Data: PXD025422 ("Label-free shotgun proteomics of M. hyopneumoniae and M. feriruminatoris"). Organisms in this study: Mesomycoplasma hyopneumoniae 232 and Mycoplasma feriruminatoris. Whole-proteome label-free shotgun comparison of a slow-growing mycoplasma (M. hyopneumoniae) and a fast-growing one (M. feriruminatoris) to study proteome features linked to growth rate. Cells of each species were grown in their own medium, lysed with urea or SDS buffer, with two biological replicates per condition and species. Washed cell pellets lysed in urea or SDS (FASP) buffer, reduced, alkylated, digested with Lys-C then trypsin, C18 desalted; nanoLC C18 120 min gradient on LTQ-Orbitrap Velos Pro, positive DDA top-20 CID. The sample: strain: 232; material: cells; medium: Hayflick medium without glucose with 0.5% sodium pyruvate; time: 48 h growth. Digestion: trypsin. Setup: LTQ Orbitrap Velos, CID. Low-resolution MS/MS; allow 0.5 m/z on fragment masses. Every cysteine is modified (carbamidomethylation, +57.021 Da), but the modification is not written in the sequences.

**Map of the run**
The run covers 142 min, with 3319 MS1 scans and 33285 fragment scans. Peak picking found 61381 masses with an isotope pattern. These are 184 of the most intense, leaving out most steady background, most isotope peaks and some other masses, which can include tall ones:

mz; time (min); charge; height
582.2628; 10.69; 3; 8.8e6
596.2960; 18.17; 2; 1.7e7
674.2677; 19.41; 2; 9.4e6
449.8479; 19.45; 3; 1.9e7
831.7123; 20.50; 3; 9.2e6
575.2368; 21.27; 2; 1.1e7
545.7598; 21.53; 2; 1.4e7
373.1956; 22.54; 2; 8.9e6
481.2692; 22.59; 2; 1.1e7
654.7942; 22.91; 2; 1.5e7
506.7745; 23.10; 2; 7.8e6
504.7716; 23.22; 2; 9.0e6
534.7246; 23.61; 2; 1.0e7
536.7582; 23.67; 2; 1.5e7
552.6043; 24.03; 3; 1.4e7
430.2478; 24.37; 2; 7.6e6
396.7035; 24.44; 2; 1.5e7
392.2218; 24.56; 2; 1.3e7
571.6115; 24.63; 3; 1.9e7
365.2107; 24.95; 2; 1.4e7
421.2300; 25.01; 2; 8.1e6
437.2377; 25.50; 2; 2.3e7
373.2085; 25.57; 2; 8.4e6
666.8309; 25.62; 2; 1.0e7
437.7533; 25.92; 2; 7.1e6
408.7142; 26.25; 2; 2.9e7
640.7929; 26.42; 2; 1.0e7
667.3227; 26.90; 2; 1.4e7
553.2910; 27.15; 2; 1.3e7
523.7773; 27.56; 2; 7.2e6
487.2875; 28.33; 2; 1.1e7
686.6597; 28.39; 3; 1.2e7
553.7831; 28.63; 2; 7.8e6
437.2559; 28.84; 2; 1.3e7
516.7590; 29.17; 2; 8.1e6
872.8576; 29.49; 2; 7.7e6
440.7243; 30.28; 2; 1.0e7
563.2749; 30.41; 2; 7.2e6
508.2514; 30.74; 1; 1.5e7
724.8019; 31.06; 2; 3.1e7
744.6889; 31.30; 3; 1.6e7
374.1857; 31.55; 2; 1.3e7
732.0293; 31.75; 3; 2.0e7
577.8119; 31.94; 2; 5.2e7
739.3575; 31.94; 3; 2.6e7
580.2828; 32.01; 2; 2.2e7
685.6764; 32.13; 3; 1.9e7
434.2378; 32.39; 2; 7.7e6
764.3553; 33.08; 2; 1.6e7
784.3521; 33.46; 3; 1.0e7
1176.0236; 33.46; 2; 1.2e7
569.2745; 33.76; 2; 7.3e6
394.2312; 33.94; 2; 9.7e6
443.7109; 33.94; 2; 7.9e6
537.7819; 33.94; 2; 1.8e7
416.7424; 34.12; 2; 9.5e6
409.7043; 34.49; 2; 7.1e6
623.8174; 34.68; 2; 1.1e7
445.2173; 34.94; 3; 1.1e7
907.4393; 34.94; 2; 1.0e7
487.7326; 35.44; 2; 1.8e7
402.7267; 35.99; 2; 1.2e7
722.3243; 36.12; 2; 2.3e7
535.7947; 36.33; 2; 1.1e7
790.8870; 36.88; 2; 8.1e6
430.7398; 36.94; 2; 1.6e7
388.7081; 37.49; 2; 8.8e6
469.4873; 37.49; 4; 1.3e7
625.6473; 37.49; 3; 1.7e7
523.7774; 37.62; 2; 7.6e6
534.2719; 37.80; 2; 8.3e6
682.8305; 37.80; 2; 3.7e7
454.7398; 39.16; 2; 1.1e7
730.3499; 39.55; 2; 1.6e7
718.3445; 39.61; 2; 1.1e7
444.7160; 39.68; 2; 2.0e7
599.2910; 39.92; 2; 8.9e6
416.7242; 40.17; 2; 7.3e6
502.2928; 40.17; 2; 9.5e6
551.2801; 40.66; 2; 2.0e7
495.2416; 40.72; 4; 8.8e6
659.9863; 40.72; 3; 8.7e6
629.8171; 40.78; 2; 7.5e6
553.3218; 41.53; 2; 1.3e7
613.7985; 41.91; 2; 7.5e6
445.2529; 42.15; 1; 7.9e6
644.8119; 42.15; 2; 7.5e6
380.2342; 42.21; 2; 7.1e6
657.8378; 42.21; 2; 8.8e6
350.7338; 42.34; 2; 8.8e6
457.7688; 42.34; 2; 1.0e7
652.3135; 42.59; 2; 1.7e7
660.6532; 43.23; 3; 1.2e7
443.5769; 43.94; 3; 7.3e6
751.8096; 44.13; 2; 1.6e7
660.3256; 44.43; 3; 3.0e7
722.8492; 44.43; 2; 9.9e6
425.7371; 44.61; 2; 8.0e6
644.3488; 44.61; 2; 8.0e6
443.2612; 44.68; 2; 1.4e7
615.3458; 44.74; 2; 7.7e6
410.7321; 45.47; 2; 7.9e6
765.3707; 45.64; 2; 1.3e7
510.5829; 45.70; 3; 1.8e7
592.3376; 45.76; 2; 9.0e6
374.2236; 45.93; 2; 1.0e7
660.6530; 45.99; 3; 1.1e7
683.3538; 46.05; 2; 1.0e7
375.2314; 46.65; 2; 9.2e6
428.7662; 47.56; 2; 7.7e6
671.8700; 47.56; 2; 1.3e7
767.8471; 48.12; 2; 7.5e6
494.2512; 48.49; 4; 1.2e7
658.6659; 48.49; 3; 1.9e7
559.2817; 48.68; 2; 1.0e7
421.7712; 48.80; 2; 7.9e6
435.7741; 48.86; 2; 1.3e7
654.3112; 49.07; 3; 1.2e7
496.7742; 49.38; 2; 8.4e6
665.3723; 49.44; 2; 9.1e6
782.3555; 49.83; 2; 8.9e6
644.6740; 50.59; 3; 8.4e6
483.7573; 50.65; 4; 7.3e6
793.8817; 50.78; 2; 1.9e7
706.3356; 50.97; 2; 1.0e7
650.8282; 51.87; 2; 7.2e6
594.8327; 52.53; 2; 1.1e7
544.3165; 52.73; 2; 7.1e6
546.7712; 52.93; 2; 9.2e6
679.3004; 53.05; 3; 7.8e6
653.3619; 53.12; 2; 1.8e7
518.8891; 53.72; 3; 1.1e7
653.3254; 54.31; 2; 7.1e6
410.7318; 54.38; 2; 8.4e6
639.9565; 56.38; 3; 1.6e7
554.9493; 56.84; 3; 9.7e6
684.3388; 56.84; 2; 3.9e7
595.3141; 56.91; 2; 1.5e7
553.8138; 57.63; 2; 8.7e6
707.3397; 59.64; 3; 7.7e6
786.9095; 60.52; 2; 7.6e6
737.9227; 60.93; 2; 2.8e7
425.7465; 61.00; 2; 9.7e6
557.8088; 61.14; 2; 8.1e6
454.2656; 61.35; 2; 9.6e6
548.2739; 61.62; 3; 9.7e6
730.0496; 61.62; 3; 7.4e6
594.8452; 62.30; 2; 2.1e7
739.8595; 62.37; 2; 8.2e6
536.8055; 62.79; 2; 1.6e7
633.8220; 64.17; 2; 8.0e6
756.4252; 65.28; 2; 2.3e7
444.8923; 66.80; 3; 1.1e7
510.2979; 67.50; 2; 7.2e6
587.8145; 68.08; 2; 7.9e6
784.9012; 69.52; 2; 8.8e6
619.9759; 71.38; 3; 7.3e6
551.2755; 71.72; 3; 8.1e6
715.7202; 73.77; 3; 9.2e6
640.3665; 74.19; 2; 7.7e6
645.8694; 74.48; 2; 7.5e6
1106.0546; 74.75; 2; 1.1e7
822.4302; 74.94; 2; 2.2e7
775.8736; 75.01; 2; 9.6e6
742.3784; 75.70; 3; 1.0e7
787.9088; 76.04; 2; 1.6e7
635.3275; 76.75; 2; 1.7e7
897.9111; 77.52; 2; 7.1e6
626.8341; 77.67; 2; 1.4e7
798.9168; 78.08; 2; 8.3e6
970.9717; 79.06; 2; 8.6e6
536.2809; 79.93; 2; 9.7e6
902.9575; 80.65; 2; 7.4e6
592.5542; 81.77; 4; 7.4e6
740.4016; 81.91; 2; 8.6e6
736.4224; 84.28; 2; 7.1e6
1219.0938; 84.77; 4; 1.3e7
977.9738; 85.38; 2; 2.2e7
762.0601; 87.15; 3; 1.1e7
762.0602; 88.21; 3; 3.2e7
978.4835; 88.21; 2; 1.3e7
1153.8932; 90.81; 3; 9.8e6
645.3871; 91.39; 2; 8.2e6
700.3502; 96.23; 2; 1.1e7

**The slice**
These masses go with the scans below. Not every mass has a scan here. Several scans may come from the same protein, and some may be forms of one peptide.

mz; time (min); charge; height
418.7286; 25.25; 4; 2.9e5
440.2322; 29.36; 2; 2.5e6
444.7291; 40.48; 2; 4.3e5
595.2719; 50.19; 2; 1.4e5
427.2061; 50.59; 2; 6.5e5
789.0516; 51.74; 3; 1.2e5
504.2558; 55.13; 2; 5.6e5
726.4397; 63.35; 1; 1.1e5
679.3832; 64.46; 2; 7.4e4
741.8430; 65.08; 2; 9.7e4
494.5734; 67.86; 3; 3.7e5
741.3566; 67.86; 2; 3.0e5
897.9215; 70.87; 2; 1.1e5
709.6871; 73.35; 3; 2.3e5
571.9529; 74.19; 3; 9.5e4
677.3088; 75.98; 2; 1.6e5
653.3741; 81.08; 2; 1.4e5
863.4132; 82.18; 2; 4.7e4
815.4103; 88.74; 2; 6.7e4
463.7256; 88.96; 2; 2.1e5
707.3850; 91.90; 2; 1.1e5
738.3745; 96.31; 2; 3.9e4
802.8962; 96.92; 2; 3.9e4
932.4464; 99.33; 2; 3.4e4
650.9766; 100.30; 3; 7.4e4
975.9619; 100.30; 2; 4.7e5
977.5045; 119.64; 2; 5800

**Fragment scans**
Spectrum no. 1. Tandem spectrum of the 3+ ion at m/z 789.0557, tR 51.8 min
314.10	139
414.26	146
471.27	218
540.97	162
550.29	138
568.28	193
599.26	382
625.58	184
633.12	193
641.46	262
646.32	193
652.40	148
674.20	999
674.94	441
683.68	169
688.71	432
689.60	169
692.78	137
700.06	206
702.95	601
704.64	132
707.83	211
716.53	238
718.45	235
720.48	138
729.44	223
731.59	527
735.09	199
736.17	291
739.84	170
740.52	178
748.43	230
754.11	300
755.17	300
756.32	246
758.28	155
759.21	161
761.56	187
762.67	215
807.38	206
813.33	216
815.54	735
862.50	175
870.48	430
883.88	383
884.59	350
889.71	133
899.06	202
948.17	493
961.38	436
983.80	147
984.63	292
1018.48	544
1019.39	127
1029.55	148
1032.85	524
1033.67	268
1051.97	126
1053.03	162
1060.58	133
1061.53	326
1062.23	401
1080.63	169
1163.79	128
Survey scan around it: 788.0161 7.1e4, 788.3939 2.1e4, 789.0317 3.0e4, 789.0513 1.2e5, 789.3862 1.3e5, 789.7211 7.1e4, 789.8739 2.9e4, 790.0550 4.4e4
Match: unidentified

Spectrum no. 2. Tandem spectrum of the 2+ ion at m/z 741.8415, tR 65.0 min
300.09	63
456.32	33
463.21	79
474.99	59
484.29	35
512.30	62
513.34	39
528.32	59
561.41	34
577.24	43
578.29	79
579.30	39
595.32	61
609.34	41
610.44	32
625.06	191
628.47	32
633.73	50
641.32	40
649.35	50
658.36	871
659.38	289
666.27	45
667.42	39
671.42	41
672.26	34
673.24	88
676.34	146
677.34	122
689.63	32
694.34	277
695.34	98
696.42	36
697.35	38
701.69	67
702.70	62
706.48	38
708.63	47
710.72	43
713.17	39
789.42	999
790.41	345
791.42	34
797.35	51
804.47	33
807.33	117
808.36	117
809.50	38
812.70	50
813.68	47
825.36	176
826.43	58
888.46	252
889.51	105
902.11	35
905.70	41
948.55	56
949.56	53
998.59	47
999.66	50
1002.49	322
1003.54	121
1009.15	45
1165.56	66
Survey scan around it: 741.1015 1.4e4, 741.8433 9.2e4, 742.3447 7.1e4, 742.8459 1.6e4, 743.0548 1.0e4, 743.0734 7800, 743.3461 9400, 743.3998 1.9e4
Match: DTTYNVMPDADLK
Reliability: 99%
Alternative assignments: none
From: Cytidylate kinase (cmk, Q601X7, Mesomycoplasma hyopneumoniae)
Peak annotations: 300.09 b3-H2O; 463.21 b4-H2O; 561.41 y5; 577.24 b5-H2O; 578.29 b5-NH3; 579.30 b5-NH3 13C; 595.32 b5; 625.06 y11-H2O²⁺; 641.32 y6-NH3; 658.36 y6; 659.38 y6 13C; 676.34 b6-H2O; 694.34 b6; 695.34 b6 13C; 789.42 y7; 790.41 y7 13C; 797.35 a7; 807.33 b7-H2O; 825.36 b7; 826.43 b7 13C; 888.46 y8; 889.51 y8 13C; 1002.49 y9; 1003.54 y9 13C; 1165.56 y10

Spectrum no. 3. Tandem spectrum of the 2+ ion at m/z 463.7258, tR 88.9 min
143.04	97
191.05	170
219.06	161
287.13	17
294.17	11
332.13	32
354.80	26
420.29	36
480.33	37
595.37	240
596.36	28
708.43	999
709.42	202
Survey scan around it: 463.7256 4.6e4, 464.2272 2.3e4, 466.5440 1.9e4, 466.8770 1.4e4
Match: SMIDWFK
Reliability: 99%
Alternative assignments: none
From: Uncharacterized protein (mhp313, Q600Z0, Mesomycoplasma hyopneumoniae)
Peak annotations: 191.05 a2; 219.06 b2; 294.17 y2; 332.13 b3; 354.80 y5²⁺; 420.29 y6²⁺; 480.33 y3; 595.37 y4; 596.36 y4 13C; 708.43 y5; 709.42 y5 13C

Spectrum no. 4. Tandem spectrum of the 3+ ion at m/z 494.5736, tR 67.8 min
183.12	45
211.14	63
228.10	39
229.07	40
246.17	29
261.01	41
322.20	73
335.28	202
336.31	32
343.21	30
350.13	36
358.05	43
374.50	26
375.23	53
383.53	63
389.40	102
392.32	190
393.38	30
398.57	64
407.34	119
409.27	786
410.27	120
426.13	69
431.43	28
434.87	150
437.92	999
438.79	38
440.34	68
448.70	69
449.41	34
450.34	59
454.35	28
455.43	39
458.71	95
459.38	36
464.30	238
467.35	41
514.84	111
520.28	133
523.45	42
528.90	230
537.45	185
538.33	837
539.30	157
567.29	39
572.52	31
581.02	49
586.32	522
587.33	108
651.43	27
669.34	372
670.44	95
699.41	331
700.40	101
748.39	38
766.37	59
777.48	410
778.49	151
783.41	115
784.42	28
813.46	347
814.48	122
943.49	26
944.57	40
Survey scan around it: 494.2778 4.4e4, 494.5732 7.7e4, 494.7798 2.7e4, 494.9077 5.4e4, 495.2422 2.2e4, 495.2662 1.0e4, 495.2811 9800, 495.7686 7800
Match: KNDLDINMESFR
Reliability: 99%
Alternative assignments: none
From: Uncharacterized protein (mhp313, Q600Z0, Mesomycoplasma hyopneumoniae)
Peak annotations: 322.20 y2; 335.28 y5²⁺; 392.32 y6²⁺; 407.34 b7²⁺; 409.27 y3; 410.27 y3 13C; 448.70 y7²⁺; 454.35 b4-NH3; 520.28 y4-H2O; 537.45 b9²⁺; 538.33 y4; 539.30 y4 13C; 586.32 b5; 587.33 b5 13C; 651.43 y5-H2O; 669.34 y5; 670.44 y5 13C; 699.41 b6; 700.40 b6 13C; 766.37 y6-NH3; 783.41 y6; 784.42 y6 13C; 813.46 b7; 814.48 b7 13C; 944.57 b8

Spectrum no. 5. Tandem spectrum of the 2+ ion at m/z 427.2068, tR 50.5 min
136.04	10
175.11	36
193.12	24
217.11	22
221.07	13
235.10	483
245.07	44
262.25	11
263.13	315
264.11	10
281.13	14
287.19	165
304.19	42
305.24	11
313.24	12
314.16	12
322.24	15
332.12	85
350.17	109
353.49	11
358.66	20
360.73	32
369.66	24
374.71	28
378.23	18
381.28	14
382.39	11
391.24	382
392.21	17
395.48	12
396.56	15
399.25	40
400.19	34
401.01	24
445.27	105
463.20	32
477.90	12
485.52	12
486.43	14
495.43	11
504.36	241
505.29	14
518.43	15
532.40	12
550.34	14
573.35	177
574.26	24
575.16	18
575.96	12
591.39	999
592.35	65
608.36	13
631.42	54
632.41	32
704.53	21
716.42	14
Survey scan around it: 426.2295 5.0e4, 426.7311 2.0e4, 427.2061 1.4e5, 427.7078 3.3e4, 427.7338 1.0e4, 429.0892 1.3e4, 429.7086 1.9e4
Match: DFSLSER
Reliability: 99%
Alternative assignments: none
From: Uncharacterized protein (mhp313, Q600Z0, Mesomycoplasma hyopneumoniae)
Peak annotations: 175.11 y1; 235.10 a2; 245.07 b2-H2O; 263.13 b2; 287.19 y2-NH3 or y5-H2O²⁺; 304.19 y2; 332.12 b3-H2O; 350.17 b3; 360.73 y6-H2O²⁺; 369.66 y6²⁺; 391.24 y3; 392.21 y3 13C; 445.27 b4-H2O; 463.20 b4; 504.36 y4; 505.29 y4 13C; 573.35 y5-H2O; 591.39 y5; 592.35 y5 13C

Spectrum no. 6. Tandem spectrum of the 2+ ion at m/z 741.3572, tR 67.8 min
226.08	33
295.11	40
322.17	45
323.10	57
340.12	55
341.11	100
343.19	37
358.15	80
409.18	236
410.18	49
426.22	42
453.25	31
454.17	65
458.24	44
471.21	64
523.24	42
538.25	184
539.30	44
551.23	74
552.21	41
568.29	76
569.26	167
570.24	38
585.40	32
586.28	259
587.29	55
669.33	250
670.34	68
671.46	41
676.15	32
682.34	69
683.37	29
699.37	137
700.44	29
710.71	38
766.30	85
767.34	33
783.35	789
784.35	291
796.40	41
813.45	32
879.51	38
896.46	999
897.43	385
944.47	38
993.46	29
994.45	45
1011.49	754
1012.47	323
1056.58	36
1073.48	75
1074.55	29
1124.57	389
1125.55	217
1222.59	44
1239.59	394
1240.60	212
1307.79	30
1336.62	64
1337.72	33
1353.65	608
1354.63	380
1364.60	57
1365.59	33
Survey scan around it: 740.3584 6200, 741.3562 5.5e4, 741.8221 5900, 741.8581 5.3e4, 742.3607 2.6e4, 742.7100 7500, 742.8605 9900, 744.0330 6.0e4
The same neutral mass as scan 4, at another charge and at about the same time. Shared peaks include scan 4's b6, b7, b8, y2, y3, y4, y5 and y6.
Match: KNDLDINMESFR
Reliability: 99%
Alternative assignments: none
From: Uncharacterized protein (mhp313, Q600Z0, Mesomycoplasma hyopneumoniae)
Peak annotations: 226.08 b2-NH3; 322.17 y2; 340.12 b3-H2O; 341.11 b3-NH3; 358.15 b3; 409.18 y3; 410.18 y3 13C; 453.25 b4-H2O; 454.17 b4-NH3; 471.21 b4; 538.25 y4; 539.30 y4 13C; 568.29 b5-H2O; 569.26 b5-NH3; 570.24 b5-NH3 13C; 586.28 b5; 587.29 b5 13C; 669.33 y5; 670.34 y5 13C; 682.34 b6-NH3; 683.37 b6-NH3 13C; 699.37 b6; 700.44 b6 13C; 766.30 y6-NH3; 767.34 y6-NH3 13C; 783.35 y6; 784.35 y6 13C; 796.40 b7-NH3; 813.45 b7; 879.51 y7-NH3; 896.46 y7; 897.43 y7 13C; 944.47 b8; 993.46 y8-H2O; 994.45 y8-NH3; 1011.49 y8; 1012.47 y8 13C; 1056.58 b9-NH3; 1073.48 b9; 1074.55 b9 13C; 1124.57 y9; 1125.55 y9 13C; 1222.59 y10-NH3; 1239.59 y10; 1240.60 y10 13C; 1336.62 y11-NH3; 1337.72 y11-NH3 13C; 1353.65 y11; 1354.63 y11 13C

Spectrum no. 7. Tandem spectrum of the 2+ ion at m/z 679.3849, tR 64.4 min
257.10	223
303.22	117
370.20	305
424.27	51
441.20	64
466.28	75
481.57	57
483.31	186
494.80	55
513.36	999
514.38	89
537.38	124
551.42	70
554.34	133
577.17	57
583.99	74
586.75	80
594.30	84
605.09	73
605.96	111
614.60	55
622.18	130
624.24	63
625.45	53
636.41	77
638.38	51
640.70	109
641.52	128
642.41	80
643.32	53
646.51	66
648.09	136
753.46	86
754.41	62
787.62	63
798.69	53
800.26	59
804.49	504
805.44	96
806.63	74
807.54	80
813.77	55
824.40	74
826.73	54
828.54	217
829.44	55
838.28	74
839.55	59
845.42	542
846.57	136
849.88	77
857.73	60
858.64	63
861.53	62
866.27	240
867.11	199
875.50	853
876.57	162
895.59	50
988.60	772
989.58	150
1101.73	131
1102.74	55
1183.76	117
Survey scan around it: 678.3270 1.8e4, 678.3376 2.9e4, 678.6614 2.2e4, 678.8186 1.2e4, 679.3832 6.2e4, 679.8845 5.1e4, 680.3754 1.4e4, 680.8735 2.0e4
Match: NAAIIAQYPQIR
Reliability: 98%
Alternative assignments: none
From: Cytidylate kinase (cmk, Q601X7, Mesomycoplasma hyopneumoniae)
Peak annotations: 257.10 b3; 370.20 b4; 466.28 b5-NH3; 483.31 b5; 494.80 y8²⁺; 513.36 y4; 514.38 y4 13C; 537.38 b6-NH3; 551.42 y9²⁺; 554.34 b6; 804.49 y6; 805.44 y6 13C; 828.54 b8-NH3; 829.44 b8-NH3 13C; 845.42 b8; 846.57 b8 13C; 875.50 y7; 876.57 y7 13C; 988.60 y8; 989.58 y8 13C; 1101.73 y9; 1102.74 y9 13C; 1183.76 b11

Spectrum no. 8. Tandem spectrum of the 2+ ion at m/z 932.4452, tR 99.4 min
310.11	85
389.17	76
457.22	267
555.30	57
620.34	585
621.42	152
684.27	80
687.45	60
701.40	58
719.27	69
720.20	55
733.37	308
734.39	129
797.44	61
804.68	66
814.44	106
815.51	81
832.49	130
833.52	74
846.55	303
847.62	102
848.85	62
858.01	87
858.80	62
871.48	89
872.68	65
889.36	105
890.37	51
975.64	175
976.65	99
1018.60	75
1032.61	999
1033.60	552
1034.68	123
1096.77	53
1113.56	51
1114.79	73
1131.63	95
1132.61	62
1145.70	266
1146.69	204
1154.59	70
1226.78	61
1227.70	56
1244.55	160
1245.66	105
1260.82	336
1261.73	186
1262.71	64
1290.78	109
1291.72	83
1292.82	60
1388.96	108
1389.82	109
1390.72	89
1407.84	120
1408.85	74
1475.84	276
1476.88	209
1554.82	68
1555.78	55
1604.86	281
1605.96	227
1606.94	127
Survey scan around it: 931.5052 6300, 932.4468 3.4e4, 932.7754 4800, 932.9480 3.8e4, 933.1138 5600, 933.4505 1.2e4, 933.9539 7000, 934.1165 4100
Match: MQESQDLGELLYFYK
Reliability: 99%
Alternative assignments: none
From: Uncharacterized protein (mhp313, Q600Z0, Mesomycoplasma hyopneumoniae)
Peak annotations: 310.11 y2; 389.17 b3; 457.22 y3; 620.34 y4; 621.42 y4 13C; 701.40 b6-H2O; 719.27 b6; 733.37 y5; 734.39 y5 13C; 814.44 b7-H2O; 832.49 b7; 833.52 b7 13C; 846.55 y6; 847.62 y6 13C; 858.01 y14-H2O²⁺; 871.48 b8-H2O; 889.36 b8; 890.37 b8 13C; 975.64 y7; 976.65 y7 13C; 1018.60 b9; 1032.61 y8; 1033.60 y8 13C; 1113.56 b10-H2O; 1131.63 b10; 1132.61 b10 13C; 1145.70 y9; 1146.69 y9 13C; 1226.78 b11-H2O; 1244.55 b11; 1245.66 b11 13C; 1260.82 y10; 1261.73 y10 13C; 1388.96 y11; 1389.82 b12-H2O; 1407.84 b12; 1408.85 b12 13C; 1475.84 y12; 1476.88 y12 13C; 1554.82 b13; 1555.78 b13 13C; 1604.86 y13; 1605.96 y13 13C

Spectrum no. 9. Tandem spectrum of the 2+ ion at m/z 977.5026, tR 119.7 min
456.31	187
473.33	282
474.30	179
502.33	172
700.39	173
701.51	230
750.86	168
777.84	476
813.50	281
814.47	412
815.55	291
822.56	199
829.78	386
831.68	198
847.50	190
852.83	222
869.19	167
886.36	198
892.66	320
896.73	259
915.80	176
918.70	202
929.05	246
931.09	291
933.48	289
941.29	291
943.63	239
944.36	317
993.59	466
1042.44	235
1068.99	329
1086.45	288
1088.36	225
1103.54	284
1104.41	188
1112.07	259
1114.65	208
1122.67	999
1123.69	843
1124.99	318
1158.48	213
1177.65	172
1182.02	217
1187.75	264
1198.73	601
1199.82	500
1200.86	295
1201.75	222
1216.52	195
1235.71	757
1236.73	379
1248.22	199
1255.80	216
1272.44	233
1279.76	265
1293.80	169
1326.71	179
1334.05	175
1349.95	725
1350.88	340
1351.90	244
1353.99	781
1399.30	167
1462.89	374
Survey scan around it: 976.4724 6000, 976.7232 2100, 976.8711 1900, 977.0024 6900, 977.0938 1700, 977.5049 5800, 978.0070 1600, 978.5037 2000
Match: QNTFLNLETDFQEILK at M+1
Reliability: 99%
Alternative assignments: none
From: Cytidylate kinase (cmk, Q601X7, Mesomycoplasma hyopneumoniae)
Peak annotations: 473.33 b4-H2O; 502.33 y4; 700.39 b6-H2O; 701.51 b6-NH3; 813.50 b7-H2O; 814.47 b7-NH3; 831.68 b7; 892.66 y7; 943.63 b8-NH3; 993.59 y8; 1122.67 y9; 1123.69 y9 13C; 1235.71 y10; 1236.73 y10 13C; 1349.95 y11; 1350.88 y11 13C; 1462.89 y12

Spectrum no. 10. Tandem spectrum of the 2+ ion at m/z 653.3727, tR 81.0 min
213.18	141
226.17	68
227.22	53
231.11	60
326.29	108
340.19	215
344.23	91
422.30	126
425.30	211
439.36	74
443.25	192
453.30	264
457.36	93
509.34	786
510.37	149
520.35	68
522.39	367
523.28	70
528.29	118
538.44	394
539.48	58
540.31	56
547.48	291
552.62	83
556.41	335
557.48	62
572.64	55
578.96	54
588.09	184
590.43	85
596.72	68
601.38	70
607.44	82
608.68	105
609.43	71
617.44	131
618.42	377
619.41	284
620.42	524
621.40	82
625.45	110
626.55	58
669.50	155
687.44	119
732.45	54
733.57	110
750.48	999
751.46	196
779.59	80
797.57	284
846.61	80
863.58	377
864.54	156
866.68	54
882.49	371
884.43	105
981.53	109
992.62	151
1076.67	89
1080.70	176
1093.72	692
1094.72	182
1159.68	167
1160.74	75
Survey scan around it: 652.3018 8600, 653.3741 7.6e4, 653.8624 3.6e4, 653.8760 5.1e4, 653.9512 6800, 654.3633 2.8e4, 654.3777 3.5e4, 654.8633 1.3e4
Match: IVTEILQSFQK
Reliability: 99%
Alternative assignments: none
From: Cytidylate kinase (cmk, Q601X7, Mesomycoplasma hyopneumoniae)
Peak annotations: 213.18 b2; 422.30 y3; 425.30 b4-H2O; 443.25 b4; 509.34 y4; 510.37 y4 13C; 538.44 b5-H2O or y9-H2O²⁺; 547.48 y9²⁺; 556.41 b5; 557.48 b5 13C; 588.09 y10-H2O²⁺; 620.42 y5-NH3; 621.40 y5-NH3 13C; 669.50 b6; 732.45 y6-H2O; 750.48 y6; 751.46 y6 13C; 779.59 b7-H2O; 797.57 b7; 846.61 y7-NH3; 863.58 y7; 864.54 y7 13C; 866.68 b8-H2O; 884.43 b8; 992.62 y8; 1076.67 y9-NH3; 1093.72 y9; 1094.72 y9 13C; 1159.68 b10; 1160.74 b10 13C

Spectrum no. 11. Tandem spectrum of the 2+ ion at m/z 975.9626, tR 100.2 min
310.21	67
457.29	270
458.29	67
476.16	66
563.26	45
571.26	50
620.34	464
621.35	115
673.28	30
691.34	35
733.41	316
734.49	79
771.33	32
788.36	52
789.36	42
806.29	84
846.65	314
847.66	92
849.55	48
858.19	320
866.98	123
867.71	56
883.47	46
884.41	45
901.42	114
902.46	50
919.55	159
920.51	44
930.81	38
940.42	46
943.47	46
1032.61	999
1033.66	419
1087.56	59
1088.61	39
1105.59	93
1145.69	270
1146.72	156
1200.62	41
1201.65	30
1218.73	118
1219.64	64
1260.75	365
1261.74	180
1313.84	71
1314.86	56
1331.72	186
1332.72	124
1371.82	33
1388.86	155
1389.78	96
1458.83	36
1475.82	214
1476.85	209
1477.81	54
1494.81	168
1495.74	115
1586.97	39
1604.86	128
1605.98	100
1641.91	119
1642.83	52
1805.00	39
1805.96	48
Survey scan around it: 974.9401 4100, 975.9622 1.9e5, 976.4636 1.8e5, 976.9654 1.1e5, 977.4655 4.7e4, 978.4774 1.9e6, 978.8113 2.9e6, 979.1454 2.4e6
Compared with scan 8, this peptide measures about 87.03 Da heavier. Shared peaks include that scan's y5, y6, y8, y9, y10, y11, y12 and y13. Moved by the same mass: scan 8's b3 to 476.16 (b4 here), b6 to 806.29 (b7 here), b7 to 919.55 (b8 here), b9 to 1105.59 (b10 here), b10 to 1218.73 (b11 here).
Match: SMQESQDLGELLYFYK
Reliability: 99%
Alternative assignments: none
From: Uncharacterized protein (mhp313, Q600Z0, Mesomycoplasma hyopneumoniae)
Peak annotations: 310.21 y2; 457.29 y3; 476.16 b4; 563.26 b5; 620.34 y4; 621.35 y4 13C; 673.28 b6-H2O; 691.34 b6; 733.41 y5; 734.49 y5 13C; 788.36 b7-H2O; 806.29 b7; 846.65 y6; 847.66 y6 13C; 858.19 y14-H2O²⁺; 866.98 y14²⁺; 901.42 b8-H2O; 919.55 b8; 920.51 b8 13C; 1032.61 y8; 1033.66 y8 13C; 1087.56 b10-H2O; 1105.59 b10; 1145.69 y9; 1146.72 y9 13C; 1200.62 b11-H2O; 1218.73 b11; 1219.64 b11 13C; 1260.75 y10; 1261.74 y10 13C; 1313.84 b12-H2O; 1314.86 b12-H2O 13C; 1331.72 b12; 1332.72 b12 13C; 1371.82 y11-NH3; 1388.86 y11; 1389.78 y11 13C; 1458.83 y12-NH3; 1475.82 y12; 1476.85 y12 13C; 1494.81 b13; 1495.74 b13 13C; 1586.97 y13-H2O; 1604.86 y13; 1605.98 y13 13C; 1641.91 b14; 1642.83 b14 13C; 1805.00 b15; 1805.96 b15 13C

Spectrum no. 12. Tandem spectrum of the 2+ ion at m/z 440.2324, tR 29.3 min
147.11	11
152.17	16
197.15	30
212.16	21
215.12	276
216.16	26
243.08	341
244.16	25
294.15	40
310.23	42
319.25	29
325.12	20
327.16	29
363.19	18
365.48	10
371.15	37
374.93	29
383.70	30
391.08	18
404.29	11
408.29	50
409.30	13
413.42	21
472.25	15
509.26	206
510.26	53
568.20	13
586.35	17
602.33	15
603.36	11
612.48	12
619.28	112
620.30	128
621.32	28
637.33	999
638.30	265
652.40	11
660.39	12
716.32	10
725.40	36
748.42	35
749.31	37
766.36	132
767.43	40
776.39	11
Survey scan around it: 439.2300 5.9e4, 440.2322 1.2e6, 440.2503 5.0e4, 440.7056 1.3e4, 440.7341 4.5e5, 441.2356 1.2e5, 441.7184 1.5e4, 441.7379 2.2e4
Match: LEQTNFK
Reliability: 99%
Alternative assignments: none
From: Uncharacterized protein (mhp313, Q600Z0, Mesomycoplasma hyopneumoniae)
Peak annotations: 147.11 y1; 215.12 a2; 243.08 b2; 294.15 y2; 319.25 y5²⁺; 371.15 b3; 383.70 y6²⁺; 408.29 y3; 409.30 y3 13C; 472.25 b4; 509.26 y4; 510.26 y4 13C; 619.28 y5-H2O; 620.30 y5-NH3; 621.32 y5-NH3 13C; 637.33 y5; 638.30 y5 13C; 748.42 y6-H2O; 749.31 y6-NH3; 766.36 y6; 767.43 y6 13C

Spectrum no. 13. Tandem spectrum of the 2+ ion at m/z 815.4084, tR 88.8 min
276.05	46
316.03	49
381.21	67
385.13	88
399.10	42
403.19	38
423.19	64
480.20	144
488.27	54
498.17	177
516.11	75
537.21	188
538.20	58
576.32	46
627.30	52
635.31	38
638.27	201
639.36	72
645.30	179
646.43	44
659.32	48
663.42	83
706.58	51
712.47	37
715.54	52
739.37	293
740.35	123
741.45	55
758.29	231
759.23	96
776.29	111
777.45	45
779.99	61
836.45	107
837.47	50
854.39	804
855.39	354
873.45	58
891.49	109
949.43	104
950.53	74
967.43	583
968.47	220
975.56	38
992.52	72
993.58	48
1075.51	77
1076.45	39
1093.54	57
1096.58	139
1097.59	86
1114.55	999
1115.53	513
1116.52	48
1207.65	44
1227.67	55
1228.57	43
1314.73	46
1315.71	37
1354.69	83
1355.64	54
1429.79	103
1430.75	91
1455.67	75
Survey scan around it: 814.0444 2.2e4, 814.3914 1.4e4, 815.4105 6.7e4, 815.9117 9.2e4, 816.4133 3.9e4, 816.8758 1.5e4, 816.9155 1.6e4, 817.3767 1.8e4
Match: TVDSIFLDTTNFTR
Reliability: 99%
Alternative assignments: none
From: Cytidylate kinase (cmk, Q601X7, Mesomycoplasma hyopneumoniae)
Peak annotations: 276.05 y2; 316.03 b3; 385.13 b4-H2O; 403.19 b4; 423.19 y3; 488.27 a5; 498.17 b5-H2O; 516.11 b5; 537.21 y4; 538.20 y4 13C; 635.31 a6; 638.27 y5; 639.36 y5 13C; 645.30 b6-H2O; 646.43 b6-H2O 13C; 663.42 b6; 715.54 y12²⁺; 739.37 y6; 740.35 y6 13C; 758.29 b7-H2O; 759.23 b7-H2O 13C; 776.29 b7; 777.45 b7 13C; 836.45 y7-H2O; 854.39 y7; 855.39 y7 13C; 873.45 b8-H2O; 891.49 b8; 949.43 y8-H2O; 967.43 y8; 968.47 y8 13C; 992.52 b9; 993.58 b9 13C; 1075.51 b10-H2O; 1076.45 b10-H2O 13C; 1093.54 b10; 1096.58 y9-H2O; 1097.59 y9-H2O 13C; 1114.55 y9; 1115.53 y9 13C; 1207.65 b11; 1227.67 y10; 1228.57 y10 13C; 1314.73 y11; 1315.71 y11 13C; 1354.69 b12; 1355.64 b12 13C; 1429.79 y12; 1430.75 y12 13C; 1455.67 b13

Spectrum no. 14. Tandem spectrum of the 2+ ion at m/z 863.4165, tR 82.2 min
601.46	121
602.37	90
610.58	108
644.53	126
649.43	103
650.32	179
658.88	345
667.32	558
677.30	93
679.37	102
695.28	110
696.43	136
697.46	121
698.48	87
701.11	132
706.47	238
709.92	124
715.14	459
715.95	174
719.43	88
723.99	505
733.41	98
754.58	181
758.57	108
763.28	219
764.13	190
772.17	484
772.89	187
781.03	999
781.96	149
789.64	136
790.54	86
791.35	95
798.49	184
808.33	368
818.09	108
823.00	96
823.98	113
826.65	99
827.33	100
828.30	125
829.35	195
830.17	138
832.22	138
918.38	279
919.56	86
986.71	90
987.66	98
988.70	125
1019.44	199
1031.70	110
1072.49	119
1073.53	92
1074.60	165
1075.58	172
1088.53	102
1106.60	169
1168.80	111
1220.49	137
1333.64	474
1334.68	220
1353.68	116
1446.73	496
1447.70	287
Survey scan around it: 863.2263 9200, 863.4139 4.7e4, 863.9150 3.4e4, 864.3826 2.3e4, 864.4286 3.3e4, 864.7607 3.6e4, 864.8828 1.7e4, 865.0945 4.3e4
Match: NEEGQHLGPGSNILNF
Reliability: 98%
Alternative assignments: none
From: Oligopeptide transport system permease protein (oppB, Q601N3, Mesomycoplasma hyopneumoniae)
Peak annotations: 667.32 a6 or b13²⁺; 677.30 b6-H2O; 695.28 b6; 723.99 b14²⁺; 781.03 b15²⁺; 791.35 b7-NH3; 808.33 b7; 918.38 y9; 919.56 y9 13C; 1019.44 b10; 1088.53 b11-H2O; 1106.60 b11; 1220.49 b12; 1333.64 b13; 1334.68 b13 13C; 1353.68 y13; 1446.73 b14; 1447.70 b14 13C

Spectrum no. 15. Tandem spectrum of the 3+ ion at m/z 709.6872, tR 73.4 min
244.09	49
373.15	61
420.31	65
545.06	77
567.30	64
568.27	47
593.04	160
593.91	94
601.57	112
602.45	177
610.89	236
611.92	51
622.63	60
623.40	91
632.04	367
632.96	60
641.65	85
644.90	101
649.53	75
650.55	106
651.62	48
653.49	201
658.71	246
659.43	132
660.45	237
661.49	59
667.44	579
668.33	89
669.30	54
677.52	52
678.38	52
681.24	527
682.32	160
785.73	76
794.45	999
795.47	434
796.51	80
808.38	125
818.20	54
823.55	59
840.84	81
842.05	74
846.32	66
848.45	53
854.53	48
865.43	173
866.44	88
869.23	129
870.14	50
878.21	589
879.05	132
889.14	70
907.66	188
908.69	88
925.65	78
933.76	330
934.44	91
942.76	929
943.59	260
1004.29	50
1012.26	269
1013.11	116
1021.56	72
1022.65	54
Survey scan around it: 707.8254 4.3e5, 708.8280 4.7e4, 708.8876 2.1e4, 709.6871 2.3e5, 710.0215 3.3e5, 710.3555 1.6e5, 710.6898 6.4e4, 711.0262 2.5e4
Match: NEEGQHLGPGSNILNFSVSK
Reliability: 99%
Alternative assignments: none
From: Oligopeptide transport system permease protein (oppB, Q601N3, Mesomycoplasma hyopneumoniae)
Peak annotations: 244.09 b2; 373.15 b3; 420.31 y4; 567.30 y5; 610.89 b12²⁺; 632.04 y12²⁺; 660.45 y13²⁺; 667.44 b13²⁺; 681.24 y6; 682.32 y6 13C; 794.45 y7; 795.47 y7 13C; 808.38 b7; 848.45 b8-NH3; 854.53 b16²⁺; 865.43 b8; 866.44 b8 13C; 878.21 y17²⁺; 907.66 y8; 908.69 y8 13C; 934.44 a9; 942.76 y18²⁺; 1021.56 y9; 1022.65 y9 13C

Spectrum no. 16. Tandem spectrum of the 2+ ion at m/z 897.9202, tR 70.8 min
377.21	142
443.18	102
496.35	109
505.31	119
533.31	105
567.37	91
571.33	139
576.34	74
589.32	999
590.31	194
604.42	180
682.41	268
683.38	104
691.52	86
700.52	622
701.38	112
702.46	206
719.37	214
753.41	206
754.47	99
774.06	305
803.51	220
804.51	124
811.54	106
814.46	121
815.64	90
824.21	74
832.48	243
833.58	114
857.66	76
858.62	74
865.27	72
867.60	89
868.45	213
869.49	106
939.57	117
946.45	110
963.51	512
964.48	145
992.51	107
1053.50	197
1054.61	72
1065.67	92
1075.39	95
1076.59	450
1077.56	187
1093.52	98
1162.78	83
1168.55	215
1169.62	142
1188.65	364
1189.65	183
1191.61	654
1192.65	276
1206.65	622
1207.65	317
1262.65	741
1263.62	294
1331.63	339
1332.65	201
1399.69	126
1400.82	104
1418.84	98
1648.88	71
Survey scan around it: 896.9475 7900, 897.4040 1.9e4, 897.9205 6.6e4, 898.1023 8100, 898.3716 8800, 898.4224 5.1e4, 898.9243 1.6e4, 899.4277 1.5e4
Match: unknown

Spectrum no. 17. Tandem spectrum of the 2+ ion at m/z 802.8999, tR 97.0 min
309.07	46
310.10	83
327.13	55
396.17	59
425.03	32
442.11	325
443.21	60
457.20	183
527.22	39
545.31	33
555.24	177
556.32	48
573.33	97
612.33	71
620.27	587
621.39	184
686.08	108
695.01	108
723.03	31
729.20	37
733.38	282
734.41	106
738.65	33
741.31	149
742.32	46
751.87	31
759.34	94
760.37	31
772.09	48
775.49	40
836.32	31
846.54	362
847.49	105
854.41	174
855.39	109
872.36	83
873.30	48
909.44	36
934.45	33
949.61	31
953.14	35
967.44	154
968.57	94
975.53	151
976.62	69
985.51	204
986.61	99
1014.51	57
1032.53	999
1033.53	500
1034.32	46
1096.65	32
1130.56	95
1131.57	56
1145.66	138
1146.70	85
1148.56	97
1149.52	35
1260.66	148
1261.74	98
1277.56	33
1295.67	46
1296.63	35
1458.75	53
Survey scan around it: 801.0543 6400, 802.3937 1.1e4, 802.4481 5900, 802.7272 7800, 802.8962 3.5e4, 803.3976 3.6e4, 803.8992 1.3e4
Against scan 8, the neutral mass is about 259.09 Da lighter. Shared peaks include that scan's y3, y4, y5, y6, y7, y8, y9 and y10. Moved by the same mass: that scan's b9 to 759.34 (b7 here), b10 to 872.36 (b8 here), b11 to 985.51 (b9 here), b12 to 1148.56 (b10 here), b13 to 1295.67 (b11 here).
Match: ESQDLGELLYFYK
Reliability: 99%
Alternative assignments: none
From: Uncharacterized protein (mhp313, Q600Z0, Mesomycoplasma hyopneumoniae)
Peak annotations: 310.10 y2; 327.13 b3-H2O; 442.11 b4-H2O; 457.20 y3; 545.31 a5; 555.24 b5-H2O; 573.33 b5 or y9²⁺; 612.33 b6-H2O; 620.27 y4; 621.39 y4 13C; 686.08 y11-H2O²⁺; 695.01 y11²⁺; 733.38 y5; 734.41 y5 13C; 741.31 b7-H2O; 759.34 b7; 760.37 b7 13C; 846.54 y6; 847.49 y6 13C; 854.41 b8-H2O; 872.36 b8; 873.30 b8 13C; 967.44 b9-H2O; 968.57 b9-H2O 13C; 975.53 y7; 976.62 y7 13C; 985.51 b9; 986.61 b9 13C; 1014.51 y8-H2O; 1032.53 y8; 1033.53 y8 13C; 1130.56 b10-H2O; 1145.66 y9; 1146.70 y9 13C; 1148.56 b10; 1149.52 b10 13C; 1260.66 y10; 1261.74 y10 13C; 1277.56 b11-H2O; 1295.67 b11; 1296.63 b11 13C

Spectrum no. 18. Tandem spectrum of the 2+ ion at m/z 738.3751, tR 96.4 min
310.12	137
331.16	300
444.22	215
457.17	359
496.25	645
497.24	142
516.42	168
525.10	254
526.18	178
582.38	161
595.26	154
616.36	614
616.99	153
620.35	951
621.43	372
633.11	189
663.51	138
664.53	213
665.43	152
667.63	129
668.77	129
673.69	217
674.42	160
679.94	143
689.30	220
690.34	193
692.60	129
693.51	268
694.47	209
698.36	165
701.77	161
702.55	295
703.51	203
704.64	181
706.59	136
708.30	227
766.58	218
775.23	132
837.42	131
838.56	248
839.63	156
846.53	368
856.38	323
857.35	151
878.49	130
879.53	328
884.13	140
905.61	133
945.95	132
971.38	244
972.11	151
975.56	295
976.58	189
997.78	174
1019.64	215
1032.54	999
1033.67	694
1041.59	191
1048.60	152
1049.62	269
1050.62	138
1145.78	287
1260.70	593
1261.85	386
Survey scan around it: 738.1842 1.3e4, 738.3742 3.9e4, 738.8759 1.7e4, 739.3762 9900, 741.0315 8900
Relative to scan 17, this peptide measures about 129.05 Da lighter. Shared peaks include that scan's y2, y3, y4, y6, y7, y8, y9 and y10. Shifted by that mass: that scan's b9 to 856.38 (b8 here), b10 to 1019.64 (b9 here).
Match: SQDLGELLYFYK
Reliability: 99%
Alternative assignments: none
From: Uncharacterized protein (mhp313, Q600Z0, Mesomycoplasma hyopneumoniae)
Peak annotations: 310.12 y2; 331.16 b3; 444.22 b4; 457.17 y3; 620.35 y4; 621.43 y4 13C; 838.56 b8-H2O; 839.63 b8-H2O 13C; 846.53 y6; 856.38 b8; 857.35 b8 13C; 975.56 y7; 976.58 y7 13C; 1019.64 b9; 1032.54 y8; 1033.67 y8 13C; 1145.78 y9; 1260.70 y10; 1261.85 y10 13C

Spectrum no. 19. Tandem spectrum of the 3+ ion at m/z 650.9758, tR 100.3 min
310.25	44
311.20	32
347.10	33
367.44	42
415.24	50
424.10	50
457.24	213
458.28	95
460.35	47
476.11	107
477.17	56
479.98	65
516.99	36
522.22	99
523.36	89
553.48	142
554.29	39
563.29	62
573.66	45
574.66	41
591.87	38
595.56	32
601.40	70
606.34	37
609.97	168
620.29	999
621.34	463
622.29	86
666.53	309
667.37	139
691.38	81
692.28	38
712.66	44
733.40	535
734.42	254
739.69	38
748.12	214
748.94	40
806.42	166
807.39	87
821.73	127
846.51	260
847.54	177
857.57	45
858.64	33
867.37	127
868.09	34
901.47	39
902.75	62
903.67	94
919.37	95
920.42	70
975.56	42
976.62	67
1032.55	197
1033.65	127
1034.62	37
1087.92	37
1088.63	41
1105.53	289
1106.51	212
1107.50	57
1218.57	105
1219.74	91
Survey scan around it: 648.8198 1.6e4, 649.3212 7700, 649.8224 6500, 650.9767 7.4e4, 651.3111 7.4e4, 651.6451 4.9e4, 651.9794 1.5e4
The same neutral mass as scan 11, in a different charge state and at about the same time. Recurring here: scan 11's b11, y2, y3, y4, y5, y6, y8 and y14²⁺.
Match: SMQESQDLGELLYFYK
Reliability: 99%
Alternative assignments: none
From: Uncharacterized protein (mhp313, Q600Z0, Mesomycoplasma hyopneumoniae)
Peak annotations: 310.25 y2; 347.10 b3; 457.24 y3; 460.35 b8²⁺; 476.11 b4; 516.99 y8²⁺; 553.48 b10²⁺; 563.29 b5; 609.97 b11²⁺; 620.29 y4; 621.34 y4 13C; 666.53 b12²⁺; 691.38 b6; 692.28 b6 13C; 733.40 y5; 734.42 y5 13C; 748.12 b13²⁺; 806.42 b7; 807.39 b7 13C; 821.73 b14²⁺; 846.51 y6; 847.54 y6 13C; 867.37 y14²⁺; 901.47 b8-H2O; 919.37 b8; 920.42 b8 13C; 975.56 y7; 1032.55 y8; 1033.65 y8 13C; 1105.53 b10; 1106.51 b10 13C; 1218.57 b11; 1219.74 b11 13C

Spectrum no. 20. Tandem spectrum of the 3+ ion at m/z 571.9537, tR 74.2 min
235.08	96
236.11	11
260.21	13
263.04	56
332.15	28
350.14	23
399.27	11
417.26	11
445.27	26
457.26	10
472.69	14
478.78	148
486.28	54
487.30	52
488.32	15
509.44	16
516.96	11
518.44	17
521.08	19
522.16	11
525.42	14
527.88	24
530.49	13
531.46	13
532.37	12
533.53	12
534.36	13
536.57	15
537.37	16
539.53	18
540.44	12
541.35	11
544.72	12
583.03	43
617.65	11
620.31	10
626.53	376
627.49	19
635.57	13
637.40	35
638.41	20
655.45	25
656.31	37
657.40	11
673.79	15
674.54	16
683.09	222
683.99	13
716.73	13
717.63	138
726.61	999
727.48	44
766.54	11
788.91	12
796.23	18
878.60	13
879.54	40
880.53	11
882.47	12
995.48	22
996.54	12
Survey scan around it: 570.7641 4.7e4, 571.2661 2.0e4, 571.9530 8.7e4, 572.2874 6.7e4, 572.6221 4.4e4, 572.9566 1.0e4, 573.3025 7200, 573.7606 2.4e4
Match: DFSLSERLEQTNFK
Reliability: 99%
Alternative assignments: none
From: Uncharacterized protein (mhp313, Q600Z0, Mesomycoplasma hyopneumoniae)
Peak annotations: 235.08 a2; 263.04 b2; 332.15 b3-H2O; 350.14 b3; 445.27 b4-H2O; 478.78 y12-H2O³⁺; 583.03 y9²⁺; 626.53 y10²⁺; 637.40 y5; 683.09 y11²⁺; 717.63 y12-H2O²⁺; 726.61 y12²⁺; 879.54 y7; 880.53 y7 13C

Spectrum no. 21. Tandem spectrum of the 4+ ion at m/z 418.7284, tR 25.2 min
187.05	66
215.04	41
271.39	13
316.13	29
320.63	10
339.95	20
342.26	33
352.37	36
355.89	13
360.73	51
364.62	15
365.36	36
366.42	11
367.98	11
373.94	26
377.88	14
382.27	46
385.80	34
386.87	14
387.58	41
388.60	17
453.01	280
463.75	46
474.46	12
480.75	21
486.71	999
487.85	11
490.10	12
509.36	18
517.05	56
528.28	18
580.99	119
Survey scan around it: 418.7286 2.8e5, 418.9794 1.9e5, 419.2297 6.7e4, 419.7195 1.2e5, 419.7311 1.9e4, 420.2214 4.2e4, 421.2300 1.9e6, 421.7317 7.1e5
Match: unknown

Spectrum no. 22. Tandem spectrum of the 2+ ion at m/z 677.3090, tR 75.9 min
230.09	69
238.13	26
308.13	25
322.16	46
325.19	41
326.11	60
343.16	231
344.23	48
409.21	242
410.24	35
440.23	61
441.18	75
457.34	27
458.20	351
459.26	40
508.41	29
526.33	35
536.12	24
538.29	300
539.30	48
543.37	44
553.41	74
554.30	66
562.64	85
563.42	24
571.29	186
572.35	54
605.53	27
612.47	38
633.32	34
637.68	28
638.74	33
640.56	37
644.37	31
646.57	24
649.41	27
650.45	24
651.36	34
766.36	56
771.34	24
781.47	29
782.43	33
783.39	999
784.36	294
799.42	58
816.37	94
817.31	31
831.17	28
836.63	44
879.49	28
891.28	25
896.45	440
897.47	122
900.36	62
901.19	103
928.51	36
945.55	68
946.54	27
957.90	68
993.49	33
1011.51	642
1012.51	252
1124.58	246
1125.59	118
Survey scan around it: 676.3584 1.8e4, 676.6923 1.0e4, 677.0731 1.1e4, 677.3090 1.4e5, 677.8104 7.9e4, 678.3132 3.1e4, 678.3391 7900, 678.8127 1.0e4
Against scan 4, the neutral mass is about 128.10 Da lighter. The peaks in common include that scan's y2, y3, y4 and y6. Shifted by that mass: scan 4's b5 to 458.20 (b4 here), b6 to 571.29 (b5 here), b8 to 816.37 (b7 here).
Match: NDLDINMESFR
Reliability: 99%
Alternative assignments: none
From: Uncharacterized protein (mhp313, Q600Z0, Mesomycoplasma hyopneumoniae)
Peak annotations: 230.09 b2; 322.16 y2; 325.19 b3-H2O; 326.11 b3-NH3; 343.16 b3; 409.21 y3; 410.24 y3 13C; 440.23 b4-H2O; 441.18 b4-NH3; 458.20 b4; 459.26 b4 13C; 538.29 y4; 539.30 y4 13C; 562.64 y9²⁺; 571.29 b5; 572.35 b5 13C; 651.36 y5-H2O; 766.36 y6-NH3; 783.39 y6; 784.36 y6 13C; 799.42 b7-NH3; 816.37 b7; 817.31 b7 13C; 879.49 y7-NH3; 896.45 y7; 897.47 y7 13C; 945.55 b8; 946.54 b8 13C; 993.49 y8-H2O; 1011.51 y8; 1012.51 y8 13C; 1124.58 y9; 1125.59 y9 13C

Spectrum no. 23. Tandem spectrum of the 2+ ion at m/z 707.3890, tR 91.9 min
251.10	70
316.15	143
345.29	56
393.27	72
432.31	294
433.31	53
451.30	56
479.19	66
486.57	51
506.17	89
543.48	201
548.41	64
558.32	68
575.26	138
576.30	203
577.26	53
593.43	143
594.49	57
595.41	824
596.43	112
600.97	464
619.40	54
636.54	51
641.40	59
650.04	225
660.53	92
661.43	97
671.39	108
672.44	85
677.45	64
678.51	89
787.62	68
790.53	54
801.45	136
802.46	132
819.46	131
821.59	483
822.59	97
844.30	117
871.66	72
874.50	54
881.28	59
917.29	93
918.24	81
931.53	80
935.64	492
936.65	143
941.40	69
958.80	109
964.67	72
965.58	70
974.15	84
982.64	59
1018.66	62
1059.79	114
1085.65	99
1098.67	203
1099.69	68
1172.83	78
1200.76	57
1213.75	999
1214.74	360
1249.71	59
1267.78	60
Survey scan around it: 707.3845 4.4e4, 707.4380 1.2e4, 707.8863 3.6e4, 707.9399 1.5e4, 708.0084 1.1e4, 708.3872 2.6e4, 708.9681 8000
Match: SIDYNLIYSVVK
Reliability: 90%
Alternative assignments: none
From: Oligopeptide transport system permease protein (oppB, Q601N3, Mesomycoplasma hyopneumoniae)
Peak annotations: 316.15 b3; 345.29 y3; 432.31 y4; 433.31 y4 13C; 451.30 a4; 479.19 b4; 575.26 b5-H2O; 576.30 b5-NH3; 577.26 b5-NH3 13C; 593.43 b5; 594.49 b5 13C; 595.41 y5; 596.43 y5 13C; 801.45 b7-H2O; 819.46 b7; 821.59 y7; 822.59 y7 13C; 935.64 y8; 936.65 y8 13C; 964.67 b8-H2O; 982.64 b8; 1098.67 y9; 1099.69 y9 13C; 1213.75 y10; 1214.74 y10 13C; 1249.71 b11-H2O; 1267.78 b11

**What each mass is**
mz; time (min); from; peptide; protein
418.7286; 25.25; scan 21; no label; -
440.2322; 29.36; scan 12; LEQTNFK; mhp313
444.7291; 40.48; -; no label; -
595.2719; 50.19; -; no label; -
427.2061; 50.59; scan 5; DFSLSER; mhp313
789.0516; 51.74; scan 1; no label; -
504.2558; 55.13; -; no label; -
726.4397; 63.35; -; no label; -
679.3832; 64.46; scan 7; NAAIIAQYPQIR; cmk
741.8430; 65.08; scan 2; DTTYNVMPDADLK; cmk
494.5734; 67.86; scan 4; KNDLDINMESFR; mhp313
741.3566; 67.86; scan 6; KNDLDINMESFR; mhp313
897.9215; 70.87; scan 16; no label; -
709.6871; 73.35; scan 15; NEEGQHLGPGSNILNFSVSK; oppB
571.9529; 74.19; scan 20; DFSLSERLEQTNFK; mhp313
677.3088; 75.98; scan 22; NDLDINMESFR; mhp313
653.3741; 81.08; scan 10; IVTEILQSFQK; cmk
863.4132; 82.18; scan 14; NEEGQHLGPGSNILNF; oppB
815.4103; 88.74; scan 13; TVDSIFLDTTNFTR; cmk
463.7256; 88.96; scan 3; SMIDWFK; mhp313
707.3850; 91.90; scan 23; SIDYNLIYSVVK; oppB
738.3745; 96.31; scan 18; SQDLGELLYFYK; mhp313
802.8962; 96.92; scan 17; ESQDLGELLYFYK; mhp313
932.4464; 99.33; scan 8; MQESQDLGELLYFYK; mhp313
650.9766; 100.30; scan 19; SMQESQDLGELLYFYK; mhp313
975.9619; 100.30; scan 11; SMQESQDLGELLYFYK; mhp313
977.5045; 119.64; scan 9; QNTFLNLETDFQEILK at M+1; cmk

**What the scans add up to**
- Scans 2, 7, 9, 10 and 13: 5 peptides of Cytidylate kinase (cmk, Q601X7, Mesomycoplasma hyopneumoniae). These scans cover residues 96-107, 109-119, 130-142, 159-174 and 194-207 of its 229 residues.
- Scans 3, 4, 5, 6, 8, 11, 12, 17, 18, 19, 20 and 22: 10 peptides of Uncharacterized protein (mhp313, Q600Z0, Mesomycoplasma hyopneumoniae). These scans cover residues 283-315 and 320-335 of its 360 residues.
- Scans 14, 15 and 23: 3 peptides of Oligopeptide transport system permease protein (oppB, Q601N3, Mesomycoplasma hyopneumoniae). These scans cover residues 5-24 and 29-40 of its 366 residues.